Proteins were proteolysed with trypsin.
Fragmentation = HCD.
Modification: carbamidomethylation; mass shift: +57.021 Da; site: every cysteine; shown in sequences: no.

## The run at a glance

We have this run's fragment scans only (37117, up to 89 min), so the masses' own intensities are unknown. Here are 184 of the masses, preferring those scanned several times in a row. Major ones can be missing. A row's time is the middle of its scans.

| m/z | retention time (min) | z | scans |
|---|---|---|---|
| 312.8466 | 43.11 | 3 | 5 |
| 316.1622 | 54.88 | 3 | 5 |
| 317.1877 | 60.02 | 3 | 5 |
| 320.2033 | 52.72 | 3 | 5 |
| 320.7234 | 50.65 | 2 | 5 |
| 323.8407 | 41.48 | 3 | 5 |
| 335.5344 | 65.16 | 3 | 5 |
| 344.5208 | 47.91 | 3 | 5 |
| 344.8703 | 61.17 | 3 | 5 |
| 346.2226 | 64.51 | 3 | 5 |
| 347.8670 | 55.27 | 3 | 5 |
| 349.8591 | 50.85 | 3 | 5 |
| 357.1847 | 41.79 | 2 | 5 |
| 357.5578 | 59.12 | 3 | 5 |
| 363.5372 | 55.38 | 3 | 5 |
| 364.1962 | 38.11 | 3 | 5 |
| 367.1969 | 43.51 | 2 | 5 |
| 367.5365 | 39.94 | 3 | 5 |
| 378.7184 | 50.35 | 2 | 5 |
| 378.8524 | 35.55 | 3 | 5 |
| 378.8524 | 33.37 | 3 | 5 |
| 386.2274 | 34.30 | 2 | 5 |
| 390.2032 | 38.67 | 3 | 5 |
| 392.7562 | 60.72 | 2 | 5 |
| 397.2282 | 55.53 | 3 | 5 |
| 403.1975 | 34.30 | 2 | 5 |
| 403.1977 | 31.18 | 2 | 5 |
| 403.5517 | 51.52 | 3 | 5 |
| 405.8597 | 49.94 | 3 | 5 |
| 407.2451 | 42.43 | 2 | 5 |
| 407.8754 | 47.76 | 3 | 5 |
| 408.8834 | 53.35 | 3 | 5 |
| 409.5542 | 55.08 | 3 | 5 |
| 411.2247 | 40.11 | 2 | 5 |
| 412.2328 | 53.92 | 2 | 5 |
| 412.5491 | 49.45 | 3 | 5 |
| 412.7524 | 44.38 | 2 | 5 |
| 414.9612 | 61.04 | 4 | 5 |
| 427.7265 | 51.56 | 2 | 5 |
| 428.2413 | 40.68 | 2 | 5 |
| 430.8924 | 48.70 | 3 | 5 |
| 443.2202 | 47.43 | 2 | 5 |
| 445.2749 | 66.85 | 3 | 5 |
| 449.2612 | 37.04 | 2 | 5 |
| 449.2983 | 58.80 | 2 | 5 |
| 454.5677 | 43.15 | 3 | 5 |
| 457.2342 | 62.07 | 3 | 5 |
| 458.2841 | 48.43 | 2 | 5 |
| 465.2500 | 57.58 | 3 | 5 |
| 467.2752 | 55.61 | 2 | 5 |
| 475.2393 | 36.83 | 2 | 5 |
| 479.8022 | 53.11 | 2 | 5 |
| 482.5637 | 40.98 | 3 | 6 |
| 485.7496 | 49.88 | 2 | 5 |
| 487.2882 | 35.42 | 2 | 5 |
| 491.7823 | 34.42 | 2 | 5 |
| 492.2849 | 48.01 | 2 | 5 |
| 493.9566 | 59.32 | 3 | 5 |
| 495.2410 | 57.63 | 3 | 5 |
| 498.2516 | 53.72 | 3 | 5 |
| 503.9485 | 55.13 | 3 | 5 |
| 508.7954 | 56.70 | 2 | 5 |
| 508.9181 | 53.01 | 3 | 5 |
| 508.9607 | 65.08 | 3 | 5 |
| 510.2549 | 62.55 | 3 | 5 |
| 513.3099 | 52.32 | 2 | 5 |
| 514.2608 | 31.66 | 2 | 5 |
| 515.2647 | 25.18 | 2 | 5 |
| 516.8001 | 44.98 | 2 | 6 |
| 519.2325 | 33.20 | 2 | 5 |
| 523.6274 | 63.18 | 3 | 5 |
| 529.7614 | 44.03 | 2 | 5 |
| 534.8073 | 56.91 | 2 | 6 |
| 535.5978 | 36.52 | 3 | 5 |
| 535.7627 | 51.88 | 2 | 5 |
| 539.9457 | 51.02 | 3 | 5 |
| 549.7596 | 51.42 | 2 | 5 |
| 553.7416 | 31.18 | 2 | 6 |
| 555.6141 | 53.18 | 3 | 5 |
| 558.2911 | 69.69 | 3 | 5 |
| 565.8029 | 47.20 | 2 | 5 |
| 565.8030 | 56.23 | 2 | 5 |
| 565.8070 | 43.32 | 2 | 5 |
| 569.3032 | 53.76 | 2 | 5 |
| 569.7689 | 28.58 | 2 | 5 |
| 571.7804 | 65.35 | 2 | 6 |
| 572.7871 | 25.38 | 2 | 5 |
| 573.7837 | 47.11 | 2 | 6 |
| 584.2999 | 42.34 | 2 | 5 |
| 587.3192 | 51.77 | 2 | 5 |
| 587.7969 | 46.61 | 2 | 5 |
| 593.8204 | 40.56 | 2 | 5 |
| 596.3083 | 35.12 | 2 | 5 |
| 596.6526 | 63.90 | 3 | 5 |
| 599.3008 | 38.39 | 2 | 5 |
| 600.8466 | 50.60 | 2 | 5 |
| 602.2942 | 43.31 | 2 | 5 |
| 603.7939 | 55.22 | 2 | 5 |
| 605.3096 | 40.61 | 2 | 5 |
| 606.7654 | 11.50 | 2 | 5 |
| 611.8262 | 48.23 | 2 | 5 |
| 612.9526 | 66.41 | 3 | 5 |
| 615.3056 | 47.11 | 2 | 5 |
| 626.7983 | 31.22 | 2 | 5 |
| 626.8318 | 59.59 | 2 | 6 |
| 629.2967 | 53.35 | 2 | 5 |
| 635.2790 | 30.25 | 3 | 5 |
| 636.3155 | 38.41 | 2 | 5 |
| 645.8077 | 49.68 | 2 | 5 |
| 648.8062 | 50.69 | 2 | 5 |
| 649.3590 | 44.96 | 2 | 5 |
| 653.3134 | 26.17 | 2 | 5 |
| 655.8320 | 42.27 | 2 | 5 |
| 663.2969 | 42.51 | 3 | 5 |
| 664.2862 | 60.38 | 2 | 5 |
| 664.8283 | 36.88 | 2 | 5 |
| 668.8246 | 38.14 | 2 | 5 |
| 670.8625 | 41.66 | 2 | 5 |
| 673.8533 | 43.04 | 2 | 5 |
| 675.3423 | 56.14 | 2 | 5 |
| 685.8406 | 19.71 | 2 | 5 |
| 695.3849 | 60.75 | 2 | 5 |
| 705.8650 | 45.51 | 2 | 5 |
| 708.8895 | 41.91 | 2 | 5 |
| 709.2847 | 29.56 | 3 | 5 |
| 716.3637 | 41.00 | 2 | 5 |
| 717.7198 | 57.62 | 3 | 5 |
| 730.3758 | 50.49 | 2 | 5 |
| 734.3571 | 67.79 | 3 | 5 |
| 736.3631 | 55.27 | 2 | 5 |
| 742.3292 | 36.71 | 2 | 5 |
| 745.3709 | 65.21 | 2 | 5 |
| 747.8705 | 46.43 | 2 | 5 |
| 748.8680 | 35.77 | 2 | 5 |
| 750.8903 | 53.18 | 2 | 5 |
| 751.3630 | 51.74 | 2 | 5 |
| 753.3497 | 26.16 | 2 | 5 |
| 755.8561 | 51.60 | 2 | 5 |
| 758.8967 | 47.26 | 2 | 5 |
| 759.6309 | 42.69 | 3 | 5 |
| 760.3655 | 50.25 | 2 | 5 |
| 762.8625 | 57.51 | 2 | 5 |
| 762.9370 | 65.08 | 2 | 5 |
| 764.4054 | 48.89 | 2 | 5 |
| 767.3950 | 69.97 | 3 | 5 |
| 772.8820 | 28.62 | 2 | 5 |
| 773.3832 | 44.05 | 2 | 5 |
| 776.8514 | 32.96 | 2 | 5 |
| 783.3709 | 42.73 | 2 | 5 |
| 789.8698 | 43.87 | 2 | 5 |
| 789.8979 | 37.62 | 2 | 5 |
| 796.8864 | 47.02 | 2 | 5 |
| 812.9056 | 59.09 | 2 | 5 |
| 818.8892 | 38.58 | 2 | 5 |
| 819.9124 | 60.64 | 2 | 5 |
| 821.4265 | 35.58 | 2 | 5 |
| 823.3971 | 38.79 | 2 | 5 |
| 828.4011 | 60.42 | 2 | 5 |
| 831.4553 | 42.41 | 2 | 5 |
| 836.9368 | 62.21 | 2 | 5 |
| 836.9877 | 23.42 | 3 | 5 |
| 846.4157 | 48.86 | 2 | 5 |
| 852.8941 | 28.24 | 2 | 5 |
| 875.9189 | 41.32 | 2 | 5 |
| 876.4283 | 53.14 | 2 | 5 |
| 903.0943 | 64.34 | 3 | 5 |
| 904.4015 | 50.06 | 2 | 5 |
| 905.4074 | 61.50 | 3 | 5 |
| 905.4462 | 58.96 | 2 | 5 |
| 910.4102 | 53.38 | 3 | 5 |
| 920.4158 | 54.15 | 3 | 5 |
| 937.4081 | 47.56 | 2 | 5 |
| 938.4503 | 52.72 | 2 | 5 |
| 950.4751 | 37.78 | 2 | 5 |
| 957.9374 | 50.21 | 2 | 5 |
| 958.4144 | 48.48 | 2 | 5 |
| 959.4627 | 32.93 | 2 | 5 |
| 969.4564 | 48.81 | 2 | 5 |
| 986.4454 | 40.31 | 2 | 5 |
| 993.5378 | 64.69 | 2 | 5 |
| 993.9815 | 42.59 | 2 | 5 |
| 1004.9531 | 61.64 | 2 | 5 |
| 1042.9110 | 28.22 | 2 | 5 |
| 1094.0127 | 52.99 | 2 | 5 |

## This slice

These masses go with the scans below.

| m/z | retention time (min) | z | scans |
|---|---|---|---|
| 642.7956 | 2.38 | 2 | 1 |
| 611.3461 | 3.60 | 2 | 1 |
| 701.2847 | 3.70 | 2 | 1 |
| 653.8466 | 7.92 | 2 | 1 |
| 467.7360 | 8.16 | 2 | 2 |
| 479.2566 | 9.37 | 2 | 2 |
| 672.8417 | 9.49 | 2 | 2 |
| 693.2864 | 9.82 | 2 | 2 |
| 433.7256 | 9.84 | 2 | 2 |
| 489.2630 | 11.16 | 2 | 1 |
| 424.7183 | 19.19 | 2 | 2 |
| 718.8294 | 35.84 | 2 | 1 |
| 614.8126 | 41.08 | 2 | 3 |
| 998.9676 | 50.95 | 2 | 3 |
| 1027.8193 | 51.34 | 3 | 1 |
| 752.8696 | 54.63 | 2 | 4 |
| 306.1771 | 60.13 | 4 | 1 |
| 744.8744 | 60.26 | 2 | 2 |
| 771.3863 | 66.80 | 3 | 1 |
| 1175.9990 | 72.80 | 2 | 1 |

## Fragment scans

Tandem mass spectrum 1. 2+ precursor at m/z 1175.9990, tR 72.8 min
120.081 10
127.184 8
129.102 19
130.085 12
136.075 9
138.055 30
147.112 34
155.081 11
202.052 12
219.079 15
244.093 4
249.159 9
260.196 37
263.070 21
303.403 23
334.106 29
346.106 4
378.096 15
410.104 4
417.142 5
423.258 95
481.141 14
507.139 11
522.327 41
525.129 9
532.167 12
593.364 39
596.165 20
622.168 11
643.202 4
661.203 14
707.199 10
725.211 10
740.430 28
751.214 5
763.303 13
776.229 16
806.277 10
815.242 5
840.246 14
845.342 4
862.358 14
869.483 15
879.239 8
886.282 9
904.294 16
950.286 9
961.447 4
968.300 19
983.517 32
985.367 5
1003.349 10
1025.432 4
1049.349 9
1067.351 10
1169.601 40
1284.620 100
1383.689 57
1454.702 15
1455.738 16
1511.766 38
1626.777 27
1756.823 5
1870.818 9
Ions assigned: y_1 +K = 147.112, y_2 +L = 260.196, y_3 +Y = 423.258, y_4 +V = 522.327, y_5 +A = 593.364, y_6 +F = 740.430, y_8 +NE = 983.517, y_9 +W = 1169.601, y_10 +D = 1284.620, y_11 +V = 1383.689, y_1-H2O = 129.102, y_1-NH3 = 130.085, internal NE = 244.093, immonium F = 120.081, immonium Y = 136.075
Potential peptides:
* AMDMDEDGTVDWNEFAVYLK via the M+2 peak 0.90

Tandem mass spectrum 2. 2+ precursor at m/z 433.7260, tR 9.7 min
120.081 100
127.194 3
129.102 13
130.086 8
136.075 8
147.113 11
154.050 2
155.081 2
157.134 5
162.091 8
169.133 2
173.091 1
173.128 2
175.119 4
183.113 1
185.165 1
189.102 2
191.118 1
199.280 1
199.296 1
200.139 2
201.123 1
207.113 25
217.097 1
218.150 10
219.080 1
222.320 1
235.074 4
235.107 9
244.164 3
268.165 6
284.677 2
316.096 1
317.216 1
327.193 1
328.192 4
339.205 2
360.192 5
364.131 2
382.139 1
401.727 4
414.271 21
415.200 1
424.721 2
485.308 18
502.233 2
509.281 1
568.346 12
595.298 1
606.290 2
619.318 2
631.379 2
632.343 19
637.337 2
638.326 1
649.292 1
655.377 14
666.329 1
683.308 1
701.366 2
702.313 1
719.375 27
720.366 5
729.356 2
Ions assigned: y_1 +K = 147.113, y_2 +A = 218.150, y_3 +V = 317.216, y_4 +P = 414.271, y_5 +A = 485.308, y_6 +M[Oxidation] = 632.343, y_7 +S = 719.375, y_7++ = 360.192, b_2 +FS = 235.107, b_3 +M[Oxidation] = 382.139, y_1-H2O = 129.102, y_1-NH3 = 130.086, y_2-H2O = 200.139, y_2-NH3 = 201.123, y_6-CH4SO = 568.346, y_7-CH4SO = 655.377, y_7-H2O = 701.366, y_7-CH4SO++ = 328.192, b_2-H2O = 217.097, b_3-H2O = 364.131, a_2 = 207.113, parent-CH4SO++ = 401.727, parent-H2O++ = 424.721, internal M[Oxidation]A = 219.080, internal SM[Oxidation] = 235.074, internal APV = 268.165, internal APVA = 339.205, internal M[Oxidation]APV = 415.200, immonium F = 120.081
Potential peptides:
* FSM[Oxidation]APVAK 0.99

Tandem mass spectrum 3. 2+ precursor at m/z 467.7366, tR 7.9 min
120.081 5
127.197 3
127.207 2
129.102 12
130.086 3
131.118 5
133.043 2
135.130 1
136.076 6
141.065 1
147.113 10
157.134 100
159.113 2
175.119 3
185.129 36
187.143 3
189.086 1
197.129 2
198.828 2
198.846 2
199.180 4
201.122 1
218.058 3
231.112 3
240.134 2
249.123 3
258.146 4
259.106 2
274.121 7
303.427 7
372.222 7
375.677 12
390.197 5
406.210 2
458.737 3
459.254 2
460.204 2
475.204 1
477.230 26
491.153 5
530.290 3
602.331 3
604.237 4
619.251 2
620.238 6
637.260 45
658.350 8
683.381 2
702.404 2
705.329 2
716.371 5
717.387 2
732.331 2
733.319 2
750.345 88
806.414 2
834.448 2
Ions assigned: y_1 +K = 147.113, y_3 +NE = 390.197, y_4 +S = 477.230, y_5 +C = 637.260, y_6 +L = 750.345, y_6++ = 375.677, b_2 +AI = 185.129, y_1-H2O = 129.102, y_1-NH3 = 130.086, y_2-H2O = 258.146, y_4-NH3 = 460.204, y_5-H2O = 619.251, y_5-NH3 = 620.238, y_6-H2O = 732.331, y_6-NH3 = 733.319, a_2 = 157.134, internal LC = 274.121, internal CSNE = 491.153, immonium C(cam) = 133.043
Potential peptides:
* AILCSNEK 0.90

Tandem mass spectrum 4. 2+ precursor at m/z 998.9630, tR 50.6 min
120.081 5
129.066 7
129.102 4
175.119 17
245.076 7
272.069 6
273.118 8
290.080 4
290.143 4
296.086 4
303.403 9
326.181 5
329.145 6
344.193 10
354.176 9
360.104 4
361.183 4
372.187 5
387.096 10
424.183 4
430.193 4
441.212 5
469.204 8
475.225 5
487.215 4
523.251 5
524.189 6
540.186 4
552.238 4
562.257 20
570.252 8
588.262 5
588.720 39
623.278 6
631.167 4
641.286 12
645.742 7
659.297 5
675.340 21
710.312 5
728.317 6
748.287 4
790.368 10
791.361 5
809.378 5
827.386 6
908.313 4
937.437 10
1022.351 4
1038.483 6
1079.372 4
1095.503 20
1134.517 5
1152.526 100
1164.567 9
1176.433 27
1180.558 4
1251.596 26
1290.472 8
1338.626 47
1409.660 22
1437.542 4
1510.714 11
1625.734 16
Ions assigned: y_1 +R = 175.119, y_2 +D = 290.143, y_3 +A = 361.183, y_4 +N = 475.225, y_5 +S = 562.257, y_6 +I = 675.340, y_7 +D = 790.368, y_8 +F = 937.437, y_9 +T = 1038.483, y_10 +G = 1095.503, y_11 +G = 1152.526, y_12 +V = 1251.596, y_13 +S = 1338.626, y_14 +A = 1409.660, y_15 +T = 1510.714, y_16 +D = 1625.734, b_4 = 273.118, b_5 +V = 372.187, b_6 +D = 487.215, b_7 +T = 588.262, b_8 +A = 659.297, y_11-H2O = 1134.517, b_5-H2O = 354.176, b_6-H2O = 469.204, b_7-H2O = 570.252, b_8-H2O = 641.286, b_9-H2O = 728.317, b_10-H2O = 827.386, a_5 = 344.193, internal GGVD = 329.145, internal DISN = 430.193, immonium F = 120.081
Potential peptides:
* GTGGVDTASVGGTFDISNADR 0.99

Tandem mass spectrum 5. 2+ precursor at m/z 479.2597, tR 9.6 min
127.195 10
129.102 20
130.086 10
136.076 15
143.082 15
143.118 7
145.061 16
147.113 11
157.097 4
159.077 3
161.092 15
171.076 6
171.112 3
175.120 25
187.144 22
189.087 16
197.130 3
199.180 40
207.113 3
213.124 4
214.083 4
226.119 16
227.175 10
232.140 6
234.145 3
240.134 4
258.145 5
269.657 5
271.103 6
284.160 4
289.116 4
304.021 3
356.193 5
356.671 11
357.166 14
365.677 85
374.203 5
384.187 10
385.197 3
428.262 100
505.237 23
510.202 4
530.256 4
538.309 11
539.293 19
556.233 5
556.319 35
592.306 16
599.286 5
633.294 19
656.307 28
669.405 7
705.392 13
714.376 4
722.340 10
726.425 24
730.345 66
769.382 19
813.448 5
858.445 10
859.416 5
Ions assigned: y_1 +R = 175.120, y_2 +G = 232.140, y_4 +PV = 428.262, y_5 +Q = 556.319, y_6 +L = 669.405, y_7 +G = 726.425, b_2 +SG = 145.061, b_4 +SG = 289.116, b_6 +LQ = 530.256, y_5-NH3 = 539.293, b_3-H2O = 214.083, b_4-H2O = 271.103, b_5-H2O = 384.187, internal SGL-H2O = 240.134, internal SGL = 258.145
Potential peptides:
* SGSGLQPVGR 0.99

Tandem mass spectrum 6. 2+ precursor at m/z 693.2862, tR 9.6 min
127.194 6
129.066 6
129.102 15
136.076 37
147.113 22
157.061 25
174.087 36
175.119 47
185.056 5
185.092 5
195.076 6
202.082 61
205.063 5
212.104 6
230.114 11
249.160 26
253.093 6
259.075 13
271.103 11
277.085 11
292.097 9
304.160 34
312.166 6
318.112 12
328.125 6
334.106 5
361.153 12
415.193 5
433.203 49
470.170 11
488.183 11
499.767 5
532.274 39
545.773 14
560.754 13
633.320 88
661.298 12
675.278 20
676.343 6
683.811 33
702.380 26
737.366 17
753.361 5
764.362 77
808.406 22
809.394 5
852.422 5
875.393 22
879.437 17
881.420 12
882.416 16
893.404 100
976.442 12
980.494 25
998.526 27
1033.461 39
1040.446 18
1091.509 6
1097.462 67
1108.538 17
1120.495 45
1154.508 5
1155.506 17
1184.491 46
Ions assigned: y_1 +R = 175.119, y_2 +E = 304.160, y_3 +E = 433.203, y_4 +V = 532.274, y_5 +T = 633.320, y_6 +M = 764.362, y_7 +E = 893.404, y_8 +M[Oxidation] = 1040.446, y_9 +G = 1097.462, y_10 +S = 1184.491, b_2 +NS = 202.082, y_3-H2O = 415.193, y_7-H2O = 875.393, y_8-CH4SO = 976.442, y_9-CH4SO = 1033.461, y_10-CH4SO = 1120.495, b_2-NH3 = 185.056, b_3-H2O = 271.103, b_4-H2O = 328.125, a_2 = 174.087, internal GM[Oxidation] = 205.063, internal M[Oxidation]E-H2O = 259.075, internal M[Oxidation]E = 277.085, internal SGM[Oxidation] = 292.097, internal GM[Oxidation]E = 334.106
Potential peptides:
* NSSGM[Oxidation]EMTVEER 0.99

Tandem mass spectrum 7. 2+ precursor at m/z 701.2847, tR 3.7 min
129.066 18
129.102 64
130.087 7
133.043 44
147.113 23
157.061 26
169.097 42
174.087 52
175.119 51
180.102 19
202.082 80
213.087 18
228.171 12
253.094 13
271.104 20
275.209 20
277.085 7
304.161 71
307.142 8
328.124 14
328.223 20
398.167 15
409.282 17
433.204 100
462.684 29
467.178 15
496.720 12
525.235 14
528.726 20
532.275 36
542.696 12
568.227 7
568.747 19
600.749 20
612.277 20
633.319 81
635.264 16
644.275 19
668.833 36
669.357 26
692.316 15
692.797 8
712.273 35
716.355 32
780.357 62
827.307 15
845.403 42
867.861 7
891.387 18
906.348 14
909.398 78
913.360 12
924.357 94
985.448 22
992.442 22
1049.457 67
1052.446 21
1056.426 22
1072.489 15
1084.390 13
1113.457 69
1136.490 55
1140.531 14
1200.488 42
Against scan 6, the neutral mass is about 16.00 Da heavier. Shared peaks include scan 6's b_2, y_1, y_2, y_3, y_4 and y_5. Moved by the same mass: that scan's y_6 to 780.357, y_7 to 909.398, y_8 to 1056.426, y_9 to 1113.457, y_10 to 1200.488.
Ions assigned: y_1 +R = 175.119, y_2 +E = 304.161, y_3 +E = 433.204, y_4 +V = 532.275, y_5 +T = 633.319, y_6 +M[Oxidation] = 780.357, y_7 +E = 909.398, y_8 +M[Oxidation] = 1056.426, y_8++ = 528.726, y_9 +G = 1113.457, y_10 +S = 1200.488, y_10++ = 600.749, b_2 +NS = 202.082, y_6-CH4SO = 716.355, y_7-CH4SO = 845.403, y_7-H2O = 891.387, y_8-CH4SO = 992.442, y_8-CH4SO++ = 496.720, y_9-CH4SO = 1049.457, y_10-CH4SO = 1136.490, y_10-CH4SO++ = 568.747, y_11-H2O++ = 635.264, b_3-H2O = 271.104, b_4-H2O = 328.124, a_2 = 174.087, internal M[Oxidation]E = 277.085
Potential peptides:
* NSSGM[Oxidation]EM[Oxidation]TVEER 0.99

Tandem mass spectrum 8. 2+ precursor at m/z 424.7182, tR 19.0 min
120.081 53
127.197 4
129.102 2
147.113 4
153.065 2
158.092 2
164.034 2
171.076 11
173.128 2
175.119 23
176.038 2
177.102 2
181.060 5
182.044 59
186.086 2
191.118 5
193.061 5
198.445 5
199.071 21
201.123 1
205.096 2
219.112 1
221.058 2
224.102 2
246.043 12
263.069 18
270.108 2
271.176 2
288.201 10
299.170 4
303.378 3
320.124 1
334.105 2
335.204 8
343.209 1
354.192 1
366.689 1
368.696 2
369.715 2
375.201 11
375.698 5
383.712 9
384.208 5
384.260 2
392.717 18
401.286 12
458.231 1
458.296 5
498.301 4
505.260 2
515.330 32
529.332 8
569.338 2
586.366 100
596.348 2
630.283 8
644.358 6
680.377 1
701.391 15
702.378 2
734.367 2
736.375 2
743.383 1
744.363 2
Ions assigned: y_1 +R = 175.119, y_2 +L = 288.201, y_3 +L = 401.286, y_4 +N = 515.330, y_5 +A = 586.366, b_2 +DM[Oxidation] = 263.069, b_3 +A = 334.105, y_1-NH3 = 158.092, y_2-NH3 = 271.176, y_3-NH3 = 384.260, y_4-NH3 = 498.301, y_5-NH3 = 569.338, b_2-CH4SO = 199.071, b_3-CH4SO = 270.108, parent-CH4SO++ = 392.717, internal ANL = 299.170
Potential peptides:
* DM[Oxidation]ANLLR 0.99

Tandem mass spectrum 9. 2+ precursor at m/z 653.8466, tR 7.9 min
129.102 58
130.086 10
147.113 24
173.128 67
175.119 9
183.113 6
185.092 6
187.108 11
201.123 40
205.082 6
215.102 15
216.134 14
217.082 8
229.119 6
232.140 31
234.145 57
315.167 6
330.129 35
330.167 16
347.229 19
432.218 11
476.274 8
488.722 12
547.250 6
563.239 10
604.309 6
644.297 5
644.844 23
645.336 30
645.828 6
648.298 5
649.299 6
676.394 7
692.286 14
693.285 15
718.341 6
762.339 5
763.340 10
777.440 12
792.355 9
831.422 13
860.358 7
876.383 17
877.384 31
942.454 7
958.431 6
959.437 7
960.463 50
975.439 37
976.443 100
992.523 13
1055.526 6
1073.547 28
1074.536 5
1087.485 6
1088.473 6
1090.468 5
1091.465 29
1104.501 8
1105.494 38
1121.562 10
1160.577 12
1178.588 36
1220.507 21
Ions assigned: y_1 +K = 147.113, y_2 +S = 234.145, y_3 +I = 347.229, y_4 +E = 476.274, y_6 +SL = 676.394, y_7 +T = 777.440, y_9 +SQ = 992.523, y_10 +E = 1121.562, y_11 +G = 1178.588, b_3 +KGE = 315.167, b_7 = 718.341, b_8 +L = 831.422, b_9 +E = 960.463, b_10 +I = 1073.547, b_11 +S = 1160.577, y_1-H2O = 129.102, y_1-NH3 = 130.086, y_2-H2O = 216.134, b_9-H2O = 942.454, b_10-H2O = 1055.526, parent-H2O++ = 644.844, parent-NH3++ = 645.336
Potential peptides:
* KGESQTSLEISK 0.99
Probable second peptide in the scan: TVEVNNTDAEGR, 2+, precursor 652.81. Ions: y_1 = 175.119, b_2 = 201.123, y_2 = 232.140, b_3 = 330.167, y_4 = 432.218, y_5 = 547.250, y_6 = 648.298, y_7 = 762.339, y_8 = 876.383

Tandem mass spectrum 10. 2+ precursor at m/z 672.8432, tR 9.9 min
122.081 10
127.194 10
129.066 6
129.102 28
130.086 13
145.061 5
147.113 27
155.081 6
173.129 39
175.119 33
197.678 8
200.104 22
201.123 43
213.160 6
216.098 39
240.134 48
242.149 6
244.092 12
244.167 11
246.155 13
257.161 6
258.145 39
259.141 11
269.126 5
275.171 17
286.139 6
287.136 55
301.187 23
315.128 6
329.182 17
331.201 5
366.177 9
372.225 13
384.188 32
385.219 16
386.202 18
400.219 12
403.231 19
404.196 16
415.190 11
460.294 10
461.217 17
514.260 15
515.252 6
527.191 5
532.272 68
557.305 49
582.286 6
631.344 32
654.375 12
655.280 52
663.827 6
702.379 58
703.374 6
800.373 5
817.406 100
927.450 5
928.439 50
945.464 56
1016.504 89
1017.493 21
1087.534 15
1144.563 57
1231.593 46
Ions assigned: y_1 +K = 147.113, y_2 +Q = 275.171, y_3 +Q = 403.231, y_4 +E = 532.272, y_5 +V = 631.344, y_6 +A = 702.379, y_7 +D = 817.406, y_8 +Q = 945.464, y_9 +A = 1016.504, y_10 +A = 1087.534, y_11 +G = 1144.563, y_12 +S = 1231.593, b_2 +IS = 201.123, b_3 +G = 258.145, b_4 +A = 329.182, b_5 +A = 400.219, y_1-H2O = 129.102, y_1-NH3 = 130.086, y_2-H2O = 257.161, y_3-H2O = 385.219, y_3-NH3 = 386.202, y_4-H2O = 514.260, y_4-NH3 = 515.252, y_7-NH3 = 800.373, y_8-H2O = 927.450, y_8-NH3 = 928.439, b_3-H2O = 240.134, a_2 = 173.129, a_4 = 301.187, a_5 = 372.225, internal GA = 129.066, internal SG = 145.061, internal AQ = 200.104, internal SGA = 216.098, internal QD = 244.092, internal DAV = 286.139, internal SGAA = 287.136, internal AQD = 315.128
Potential peptides:
* ISGAAQDAVEQQK 0.99

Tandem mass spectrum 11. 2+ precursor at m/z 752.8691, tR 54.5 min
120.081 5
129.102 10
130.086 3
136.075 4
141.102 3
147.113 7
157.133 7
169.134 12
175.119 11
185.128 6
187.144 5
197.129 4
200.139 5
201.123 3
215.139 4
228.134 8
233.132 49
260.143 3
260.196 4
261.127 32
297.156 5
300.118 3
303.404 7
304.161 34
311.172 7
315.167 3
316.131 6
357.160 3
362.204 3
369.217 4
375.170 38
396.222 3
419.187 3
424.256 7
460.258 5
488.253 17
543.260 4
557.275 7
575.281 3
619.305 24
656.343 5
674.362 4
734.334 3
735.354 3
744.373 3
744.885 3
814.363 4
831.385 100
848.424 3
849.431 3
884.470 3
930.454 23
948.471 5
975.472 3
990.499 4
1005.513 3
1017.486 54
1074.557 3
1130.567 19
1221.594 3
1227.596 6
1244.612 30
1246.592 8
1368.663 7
Ions assigned: y_1 +R = 175.119, y_2 +E = 304.161, y_3 +D = 419.187, y_5 +TV = 619.305, y_6 +D = 734.334, y_7 +P = 831.385, y_8 +V = 930.454, y_9 +S = 1017.486, y_10 +L = 1130.567, y_11 +N = 1244.612, b_2 +M[Oxidation]I = 261.127, b_3 +N = 375.170, b_4 +L = 488.253, b_5 +S = 575.281, y_7-NH3 = 814.363, y_11-NH3 = 1227.596, b_2-CH4SO = 197.129, b_3-CH4SO = 311.172, b_3-H2O = 357.160, b_4-CH4SO = 424.256, b_5-H2O = 557.275, b_6-H2O = 656.343, a_2 = 233.132, a_4 = 460.258, internal IN-CO = 200.139, internal LS = 201.123, internal IN = 228.134, internal NLS-H2O = 297.156, internal NLS = 315.167
Potential peptides:
* M[Oxidation]INLSVPDTVDER 0.99

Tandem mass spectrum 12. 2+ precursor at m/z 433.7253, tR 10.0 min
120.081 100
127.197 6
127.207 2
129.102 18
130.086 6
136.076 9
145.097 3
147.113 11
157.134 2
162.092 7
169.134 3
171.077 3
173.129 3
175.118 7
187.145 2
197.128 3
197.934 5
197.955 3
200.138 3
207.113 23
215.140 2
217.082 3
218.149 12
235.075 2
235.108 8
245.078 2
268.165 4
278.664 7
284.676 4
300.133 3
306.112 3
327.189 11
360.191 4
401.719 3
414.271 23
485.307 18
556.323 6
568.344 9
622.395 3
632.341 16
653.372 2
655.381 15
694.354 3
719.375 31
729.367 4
Same precursor as scan 2 and at about the same time. Shared peaks include that scan's b_2, y_1, y_2, y_4, y_5, y_6, y_7 and y_7++.
Ions assigned: y_1 +K = 147.113, y_2 +A = 218.149, y_4 +PV = 414.271, y_5 +A = 485.307, y_6 +M[Oxidation] = 632.341, y_7 +S = 719.375, y_7++ = 360.191, b_2 +FS = 235.108, y_1-H2O = 129.102, y_1-NH3 = 130.086, y_2-H2O = 200.138, y_6-CH4SO = 568.344, y_7-CH4SO = 655.381, a_2 = 207.113, internal PV-CO = 169.134, internal PV = 197.128, internal SM[Oxidation] = 235.075, internal APV = 268.165, internal SM[Oxidation]A = 306.112, immonium F = 120.081
Potential peptides:
* FSM[Oxidation]APVAK 0.99

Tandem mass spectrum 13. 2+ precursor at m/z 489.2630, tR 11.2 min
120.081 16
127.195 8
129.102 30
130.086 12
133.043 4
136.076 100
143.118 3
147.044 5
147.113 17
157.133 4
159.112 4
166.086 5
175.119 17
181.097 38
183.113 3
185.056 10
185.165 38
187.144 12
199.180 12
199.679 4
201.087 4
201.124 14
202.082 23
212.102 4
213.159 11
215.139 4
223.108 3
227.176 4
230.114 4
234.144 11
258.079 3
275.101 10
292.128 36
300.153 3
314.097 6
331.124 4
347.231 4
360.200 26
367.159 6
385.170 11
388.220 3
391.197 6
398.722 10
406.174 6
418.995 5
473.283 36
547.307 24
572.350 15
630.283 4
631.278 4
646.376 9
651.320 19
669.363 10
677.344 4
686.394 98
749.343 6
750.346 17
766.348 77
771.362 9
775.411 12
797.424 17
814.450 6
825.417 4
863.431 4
Ions assigned: y_1 +R = 175.119, y_3 +GQ = 360.200, y_4 +I = 473.283, y_5 +V = 572.350, y_6 +N = 686.394, y_7 +Q = 814.450, b_2 +YQ = 292.128, b_3 +N = 406.174, y_6-NH3 = 669.363, y_7-NH3 = 797.424, b_2-NH3 = 275.101, internal VI-CO = 185.165, internal VI = 213.159, immonium Y = 136.076
Potential peptides:
* YQNVIGQR 0.99

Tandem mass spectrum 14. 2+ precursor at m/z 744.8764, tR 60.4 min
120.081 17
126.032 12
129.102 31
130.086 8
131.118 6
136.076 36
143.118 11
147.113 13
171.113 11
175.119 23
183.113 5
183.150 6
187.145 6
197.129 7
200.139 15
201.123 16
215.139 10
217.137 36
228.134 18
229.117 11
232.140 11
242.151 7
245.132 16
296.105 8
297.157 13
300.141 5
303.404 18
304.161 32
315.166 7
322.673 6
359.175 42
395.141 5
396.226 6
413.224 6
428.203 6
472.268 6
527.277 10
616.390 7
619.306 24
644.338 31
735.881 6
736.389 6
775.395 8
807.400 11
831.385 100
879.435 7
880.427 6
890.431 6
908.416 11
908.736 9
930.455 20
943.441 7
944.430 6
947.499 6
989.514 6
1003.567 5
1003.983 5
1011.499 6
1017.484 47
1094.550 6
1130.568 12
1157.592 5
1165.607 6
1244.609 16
Against scan 11, this peptide measures about 15.99 Da lighter. Shared peaks include scan 11's y_1, y_2, y_5, y_7, y_8, y_9, y_10 and y_11. Moved by the same mass: that scan's b_3 to 359.175.
Ions assigned: y_1 +R = 175.119, y_2 +E = 304.161, y_5 +TVD = 619.306, y_7 +PD = 831.385, y_8 +V = 930.455, y_9 +S = 1017.484, y_10 +L = 1130.568, y_11 +N = 1244.609, b_2 +MI = 245.132, b_3 +N = 359.175, a_2 = 217.137, internal LS-H2O = 183.113, internal VP = 197.129, internal IN-CO = 200.139, internal LS = 201.123, internal IN = 228.134, internal NLS-H2O = 297.157, internal NLS = 315.166
Potential peptides:
* MINLSVPDTVDER 0.99

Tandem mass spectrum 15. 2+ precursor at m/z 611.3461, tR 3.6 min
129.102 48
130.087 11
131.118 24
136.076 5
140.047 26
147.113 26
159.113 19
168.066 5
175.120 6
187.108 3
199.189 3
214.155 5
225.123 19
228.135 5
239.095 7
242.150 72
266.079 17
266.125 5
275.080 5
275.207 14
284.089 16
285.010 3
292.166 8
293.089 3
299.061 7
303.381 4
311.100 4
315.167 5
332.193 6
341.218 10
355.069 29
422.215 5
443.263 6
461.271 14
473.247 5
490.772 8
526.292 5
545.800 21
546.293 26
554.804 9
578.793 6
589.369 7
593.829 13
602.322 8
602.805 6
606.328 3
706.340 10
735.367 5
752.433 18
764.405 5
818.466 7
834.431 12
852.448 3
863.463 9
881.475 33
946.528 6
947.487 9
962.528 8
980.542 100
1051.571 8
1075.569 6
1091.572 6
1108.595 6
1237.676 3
Ions assigned: y_1 +K = 147.113, y_2 +K = 275.207, y_4 +GE = 461.271, y_5 +K = 589.369, y_6 +Y = 752.433, y_7 +E = 881.475, y_8 +V = 980.542, y_8++ = 490.772, y_9 +Q = 1108.595, y_9++ = 554.804, b_2 +IQ = 242.150, b_3 +V = 341.218, b_8 = 947.487, b_9 +K = 1075.569, y_1-H2O = 129.102, y_1-NH3 = 130.087, y_4-H2O = 443.263, y_7-H2O = 863.463, y_8-H2O = 962.528, y_9-NH3 = 1091.572, y_9-H2O++ = 545.800, y_9-NH3++ = 546.293, b_2-NH3 = 225.123, a_2 = 214.155, internal QV = 228.135, internal YK = 292.166, internal KGE = 315.167, immonium Y = 136.076
Potential peptides:
* IQVEYKGEKK 0.99

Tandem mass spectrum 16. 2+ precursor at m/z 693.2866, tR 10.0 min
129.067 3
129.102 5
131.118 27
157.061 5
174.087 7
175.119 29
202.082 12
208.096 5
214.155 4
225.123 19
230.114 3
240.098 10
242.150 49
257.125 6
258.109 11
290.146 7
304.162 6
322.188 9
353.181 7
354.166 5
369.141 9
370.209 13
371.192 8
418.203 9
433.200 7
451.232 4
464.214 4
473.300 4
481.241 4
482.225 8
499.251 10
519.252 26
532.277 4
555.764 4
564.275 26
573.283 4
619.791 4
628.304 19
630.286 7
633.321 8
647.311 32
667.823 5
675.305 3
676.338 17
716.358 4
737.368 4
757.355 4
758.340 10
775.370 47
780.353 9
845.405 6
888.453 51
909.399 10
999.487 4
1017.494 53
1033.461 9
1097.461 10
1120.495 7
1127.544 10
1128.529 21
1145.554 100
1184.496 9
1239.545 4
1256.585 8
Same precursor as scan 6 and at about the same time. A modification may sit on another residue here, which would move the fragments between the two sites. Shared peaks include scan 6's b_2, y_1, y_2, y_3, y_4, y_5, y_9 and y_10.
Ions assigned: y_1 +R = 175.119, y_2 +E = 304.162, y_3 +E = 433.200, y_4 +V = 532.277, y_5 +T = 633.321, y_6 +M[Oxidation] = 780.353, y_7 +E = 909.399, y_9 +GM = 1097.461, y_10 +S = 1184.496, b_2 +NS = 202.082, y_6-CH4SO = 716.358, y_7-CH4SO = 845.405, y_9-CH4SO = 1033.461, y_10-CH4SO = 1120.495, a_2 = 174.087
Potential peptides:
* NSSGMEM[Oxidation]TVEER 0.90

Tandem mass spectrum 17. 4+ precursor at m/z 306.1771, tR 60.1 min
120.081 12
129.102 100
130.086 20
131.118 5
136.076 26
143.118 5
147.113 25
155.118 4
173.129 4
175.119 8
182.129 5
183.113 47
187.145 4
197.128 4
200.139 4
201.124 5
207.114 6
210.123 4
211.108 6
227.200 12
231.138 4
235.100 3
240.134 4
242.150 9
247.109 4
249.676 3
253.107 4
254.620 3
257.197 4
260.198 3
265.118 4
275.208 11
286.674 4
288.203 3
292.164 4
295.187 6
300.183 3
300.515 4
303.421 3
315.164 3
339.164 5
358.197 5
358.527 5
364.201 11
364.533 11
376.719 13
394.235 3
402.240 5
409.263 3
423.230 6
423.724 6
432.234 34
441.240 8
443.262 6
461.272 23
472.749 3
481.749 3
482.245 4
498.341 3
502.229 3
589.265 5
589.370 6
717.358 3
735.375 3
Same neutral mass as scan 15, at another charge, but 57 min later. The peaks in common include scan 15's b_2, y_1, y_2, y_4 and y_5.
Ions assigned: y_1 +K = 147.113, y_2 +K = 275.208, y_4 +GE = 461.272, y_4++ = 231.138, y_5 +K = 589.370, y_5++ = 295.187, y_5+++ = 197.128, y_6++ +Y = 376.719, y_7++ +E = 441.240, b_2 +IQ = 242.150, y_1-H2O = 129.102, y_1-NH3 = 130.086, y_2-H2O = 257.197, y_4-H2O = 443.262, y_5-NH3++ = 286.674, y_7-H2O++ = 432.234, internal KGE = 315.164, immonium Y = 136.076
Potential peptides:
* IQVEYKGEKK 0.99

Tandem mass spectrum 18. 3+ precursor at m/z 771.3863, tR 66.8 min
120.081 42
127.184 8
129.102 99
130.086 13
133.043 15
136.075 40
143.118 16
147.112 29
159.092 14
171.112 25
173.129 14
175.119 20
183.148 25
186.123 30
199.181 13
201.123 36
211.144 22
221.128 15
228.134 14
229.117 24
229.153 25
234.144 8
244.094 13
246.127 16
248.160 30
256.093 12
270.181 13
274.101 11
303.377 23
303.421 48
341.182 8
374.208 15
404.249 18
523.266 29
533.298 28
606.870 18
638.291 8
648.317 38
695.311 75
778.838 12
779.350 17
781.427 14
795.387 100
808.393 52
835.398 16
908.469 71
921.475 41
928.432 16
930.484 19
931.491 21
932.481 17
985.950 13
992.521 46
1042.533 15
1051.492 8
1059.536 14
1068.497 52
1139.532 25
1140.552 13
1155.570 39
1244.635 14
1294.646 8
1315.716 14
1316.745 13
Ions assigned: y_1 +K = 147.112, y_2 +T = 248.160, y_4 +GV = 404.249, y_5 +E = 533.298, y_6 +D = 648.317, y_7 +F = 795.387, y_8 +L = 908.469, y_9 +C = 1068.497, y_10 +A = 1139.532, b_2 +GK = 186.123, b_10 = 1059.536, b_12 +NA = 1244.635, y_1-H2O = 129.102, y_1-NH3 = 130.086, b_11-H2O = 1155.570, internal PIY = 374.208, immonium F = 120.081, immonium C(cam) = 133.043, immonium Y = 136.075
Potential peptides:
* GKPIYSINEGNACLFDEGVTK 0.90

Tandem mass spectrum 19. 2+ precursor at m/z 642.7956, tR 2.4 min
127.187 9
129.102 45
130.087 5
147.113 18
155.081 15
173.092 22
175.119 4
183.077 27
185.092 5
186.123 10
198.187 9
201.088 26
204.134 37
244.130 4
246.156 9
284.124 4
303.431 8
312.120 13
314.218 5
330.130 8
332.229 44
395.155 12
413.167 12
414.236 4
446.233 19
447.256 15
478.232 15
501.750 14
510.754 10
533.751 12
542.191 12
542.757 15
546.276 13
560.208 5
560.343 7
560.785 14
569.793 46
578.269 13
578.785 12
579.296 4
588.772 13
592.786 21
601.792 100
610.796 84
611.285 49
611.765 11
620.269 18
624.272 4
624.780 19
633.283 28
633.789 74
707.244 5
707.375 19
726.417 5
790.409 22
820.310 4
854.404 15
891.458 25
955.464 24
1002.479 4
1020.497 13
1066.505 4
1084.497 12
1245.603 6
Ions assigned: y_1 +K = 147.113, y_2 +G = 204.134, y_3 +K = 332.229, y_4 +D = 447.256, y_5 +L = 560.343, y_6 +M[Oxidation] = 707.375, y_7 +M[Oxidation] = 854.404, y_8 +T = 955.464, y_8++ = 478.232, y_9 +E = 1084.497, y_9++ = 542.757, y_10++ +A = 578.269, b_2 +EA = 201.088, b_3 +E = 330.130, y_1-H2O = 129.102, y_1-NH3 = 130.087, y_2-H2O = 186.123, y_3-H2O = 314.218, y_7-CH4SO = 790.409, y_8-CH4SO = 891.458, y_8-CH4SO++ = 446.233, y_9-CH4SO = 1020.497, y_9-H2O = 1066.505, y_9-CH4SO++ = 510.754, y_9-H2O++ = 533.751, y_10-CH4SO++ = 546.276, b_2-H2O = 183.077, b_3-H2O = 312.120, b_4-H2O = 413.167, b_5-H2O = 560.208, b_6-H2O = 707.244, b_7-H2O = 820.310, a_2 = 173.092, parent-CH4SO++ = 610.796, parent-H2O++ = 633.789, internal LDKG = 414.236
Potential peptides:
* EAETM[Oxidation]M[Oxidation]LDKGK 0.99

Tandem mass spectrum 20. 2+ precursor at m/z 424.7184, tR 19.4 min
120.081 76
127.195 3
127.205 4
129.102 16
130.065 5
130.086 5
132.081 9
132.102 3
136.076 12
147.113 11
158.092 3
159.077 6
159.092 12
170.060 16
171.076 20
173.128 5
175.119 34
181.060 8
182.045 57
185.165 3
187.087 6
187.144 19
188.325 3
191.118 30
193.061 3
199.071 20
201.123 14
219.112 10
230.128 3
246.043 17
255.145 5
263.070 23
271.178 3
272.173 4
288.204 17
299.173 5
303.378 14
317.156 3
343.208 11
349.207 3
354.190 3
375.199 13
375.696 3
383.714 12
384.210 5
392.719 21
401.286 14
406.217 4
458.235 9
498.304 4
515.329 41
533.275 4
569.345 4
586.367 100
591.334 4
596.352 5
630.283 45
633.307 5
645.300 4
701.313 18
Same precursor as scan 8 and at about the same time. Shared peaks include that scan's b_2, y_1, y_2, y_3, y_4 and y_5.
Ions assigned: y_1 +R = 175.119, y_2 +L = 288.204, y_3 +L = 401.286, y_4 +N = 515.329, y_5 +A = 586.367, b_2 +DM[Oxidation] = 263.070, y_1-NH3 = 158.092, y_2-NH3 = 271.178, y_4-NH3 = 498.304, y_5-NH3 = 569.345, b_2-CH4SO = 199.071, parent-CH4SO++ = 392.719, internal ANL = 299.173
Potential peptides:
* DM[Oxidation]ANLLR 0.99

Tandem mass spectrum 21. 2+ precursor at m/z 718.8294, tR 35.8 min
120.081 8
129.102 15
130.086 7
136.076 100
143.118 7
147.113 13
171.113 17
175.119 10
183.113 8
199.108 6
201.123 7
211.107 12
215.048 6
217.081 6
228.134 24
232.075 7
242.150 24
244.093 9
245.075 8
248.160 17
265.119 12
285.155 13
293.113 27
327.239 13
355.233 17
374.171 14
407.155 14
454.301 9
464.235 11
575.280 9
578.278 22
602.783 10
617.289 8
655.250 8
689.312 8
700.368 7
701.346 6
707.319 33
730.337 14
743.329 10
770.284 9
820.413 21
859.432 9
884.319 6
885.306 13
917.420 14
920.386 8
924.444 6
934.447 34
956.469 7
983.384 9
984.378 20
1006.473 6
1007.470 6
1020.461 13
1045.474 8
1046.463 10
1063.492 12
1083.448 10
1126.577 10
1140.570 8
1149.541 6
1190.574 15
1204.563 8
Ions assigned: y_1 +K = 147.113, y_2 +T = 248.160, y_4 +SE = 464.235, y_5 +N = 578.278, y_6 +E = 707.319, y_8 +NL = 934.447, y_9 +E = 1063.492, b_2 +[Gln->pyro-Glu]-QV = 211.107, b_3 +Y = 374.171, b_6 +ENL = 730.337, y_1-H2O = 129.102, y_1-NH3 = 130.086, y_6-H2O = 689.312, y_8-NH3 = 917.420, y_9-H2O = 1045.474, y_9-NH3 = 1046.463, a_2 = 183.113, internal SE = 217.081, internal NL = 228.134, internal EN = 244.093, internal YE-CO = 265.119, internal YE = 293.113, internal YEN = 407.155, immonium Y = 136.076
Potential peptides:
* [Gln->pyro-Glu]-QVYENLENSETK 0.99

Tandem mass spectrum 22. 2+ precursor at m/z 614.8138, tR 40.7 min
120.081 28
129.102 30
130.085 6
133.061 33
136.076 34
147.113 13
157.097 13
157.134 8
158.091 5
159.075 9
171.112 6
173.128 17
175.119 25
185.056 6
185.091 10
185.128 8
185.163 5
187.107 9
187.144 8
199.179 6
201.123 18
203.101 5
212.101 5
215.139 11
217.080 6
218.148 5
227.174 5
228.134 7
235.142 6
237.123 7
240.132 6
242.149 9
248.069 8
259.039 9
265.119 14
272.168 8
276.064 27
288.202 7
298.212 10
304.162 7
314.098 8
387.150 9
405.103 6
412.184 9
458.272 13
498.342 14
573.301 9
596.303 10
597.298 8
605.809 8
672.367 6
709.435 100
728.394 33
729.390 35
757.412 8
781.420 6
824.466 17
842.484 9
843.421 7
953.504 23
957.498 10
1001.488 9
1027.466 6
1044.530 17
Ions assigned: y_1 +R = 175.119, y_2 +P = 272.168, y_4 +VS = 458.272, y_5 +D = 573.301, y_6 +V = 672.367, y_7 +G = 729.390, y_8 +L = 842.484, y_9 +D = 957.498, y_10 +S = 1044.530, b_2 +SP = 185.091, b_4 +SD = 387.150, y_1-NH3 = 158.091, y_8-H2O = 824.466, a_2 = 157.097, parent-H2O++ = 605.809
Potential peptides:
* SPSDLGVDVSPR 0.99

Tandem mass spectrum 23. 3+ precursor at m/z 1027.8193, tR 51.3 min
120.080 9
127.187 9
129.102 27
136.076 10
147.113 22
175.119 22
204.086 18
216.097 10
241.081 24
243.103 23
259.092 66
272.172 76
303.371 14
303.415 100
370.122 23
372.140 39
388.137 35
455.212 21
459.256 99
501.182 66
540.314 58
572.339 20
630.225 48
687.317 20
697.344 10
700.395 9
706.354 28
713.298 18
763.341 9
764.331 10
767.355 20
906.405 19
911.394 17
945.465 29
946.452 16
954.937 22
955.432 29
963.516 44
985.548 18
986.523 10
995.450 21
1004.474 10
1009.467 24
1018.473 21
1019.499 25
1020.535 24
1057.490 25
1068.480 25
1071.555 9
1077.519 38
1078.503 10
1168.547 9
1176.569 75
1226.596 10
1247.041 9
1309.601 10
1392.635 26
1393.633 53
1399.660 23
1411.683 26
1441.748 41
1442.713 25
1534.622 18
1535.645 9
Ions assigned: none
Potential peptides: unassigned

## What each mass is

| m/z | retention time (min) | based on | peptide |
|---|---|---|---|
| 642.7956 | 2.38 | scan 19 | EAETM[Oxidation]M[Oxidation]LDKGK |
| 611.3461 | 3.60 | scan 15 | IQVEYKGEKK |
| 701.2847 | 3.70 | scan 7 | NSSGM[Oxidation]EM[Oxidation]TVEER |
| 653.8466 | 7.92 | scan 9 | KGESQTSLEISK |
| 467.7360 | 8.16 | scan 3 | AILCSNEK |
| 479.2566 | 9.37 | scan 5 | SGSGLQPVGR |
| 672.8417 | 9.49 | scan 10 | ISGAAQDAVEQQK |
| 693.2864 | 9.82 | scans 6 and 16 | NSSGM[Oxidation]EMTVEER |
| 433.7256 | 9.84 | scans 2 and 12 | FSM[Oxidation]APVAK |
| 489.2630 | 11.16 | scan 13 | YQNVIGQR |
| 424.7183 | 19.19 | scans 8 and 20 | DM[Oxidation]ANLLR |
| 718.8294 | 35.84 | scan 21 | [Gln->pyro-Glu]-QVYENLENSETK |
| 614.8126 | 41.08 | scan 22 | SPSDLGVDVSPR |
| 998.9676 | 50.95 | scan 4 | GTGGVDTASVGGTFDISNADR |
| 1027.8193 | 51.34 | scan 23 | unassigned |
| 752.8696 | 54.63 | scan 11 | M[Oxidation]INLSVPDTVDER |
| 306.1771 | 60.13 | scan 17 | IQVEYKGEKK |
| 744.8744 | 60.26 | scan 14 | MINLSVPDTVDER |
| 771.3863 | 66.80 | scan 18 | GKPIYSINEGNACLFDEGVTK |
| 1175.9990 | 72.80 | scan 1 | AMDMDEDGTVDWNEFAVYLK via the M+2 peak |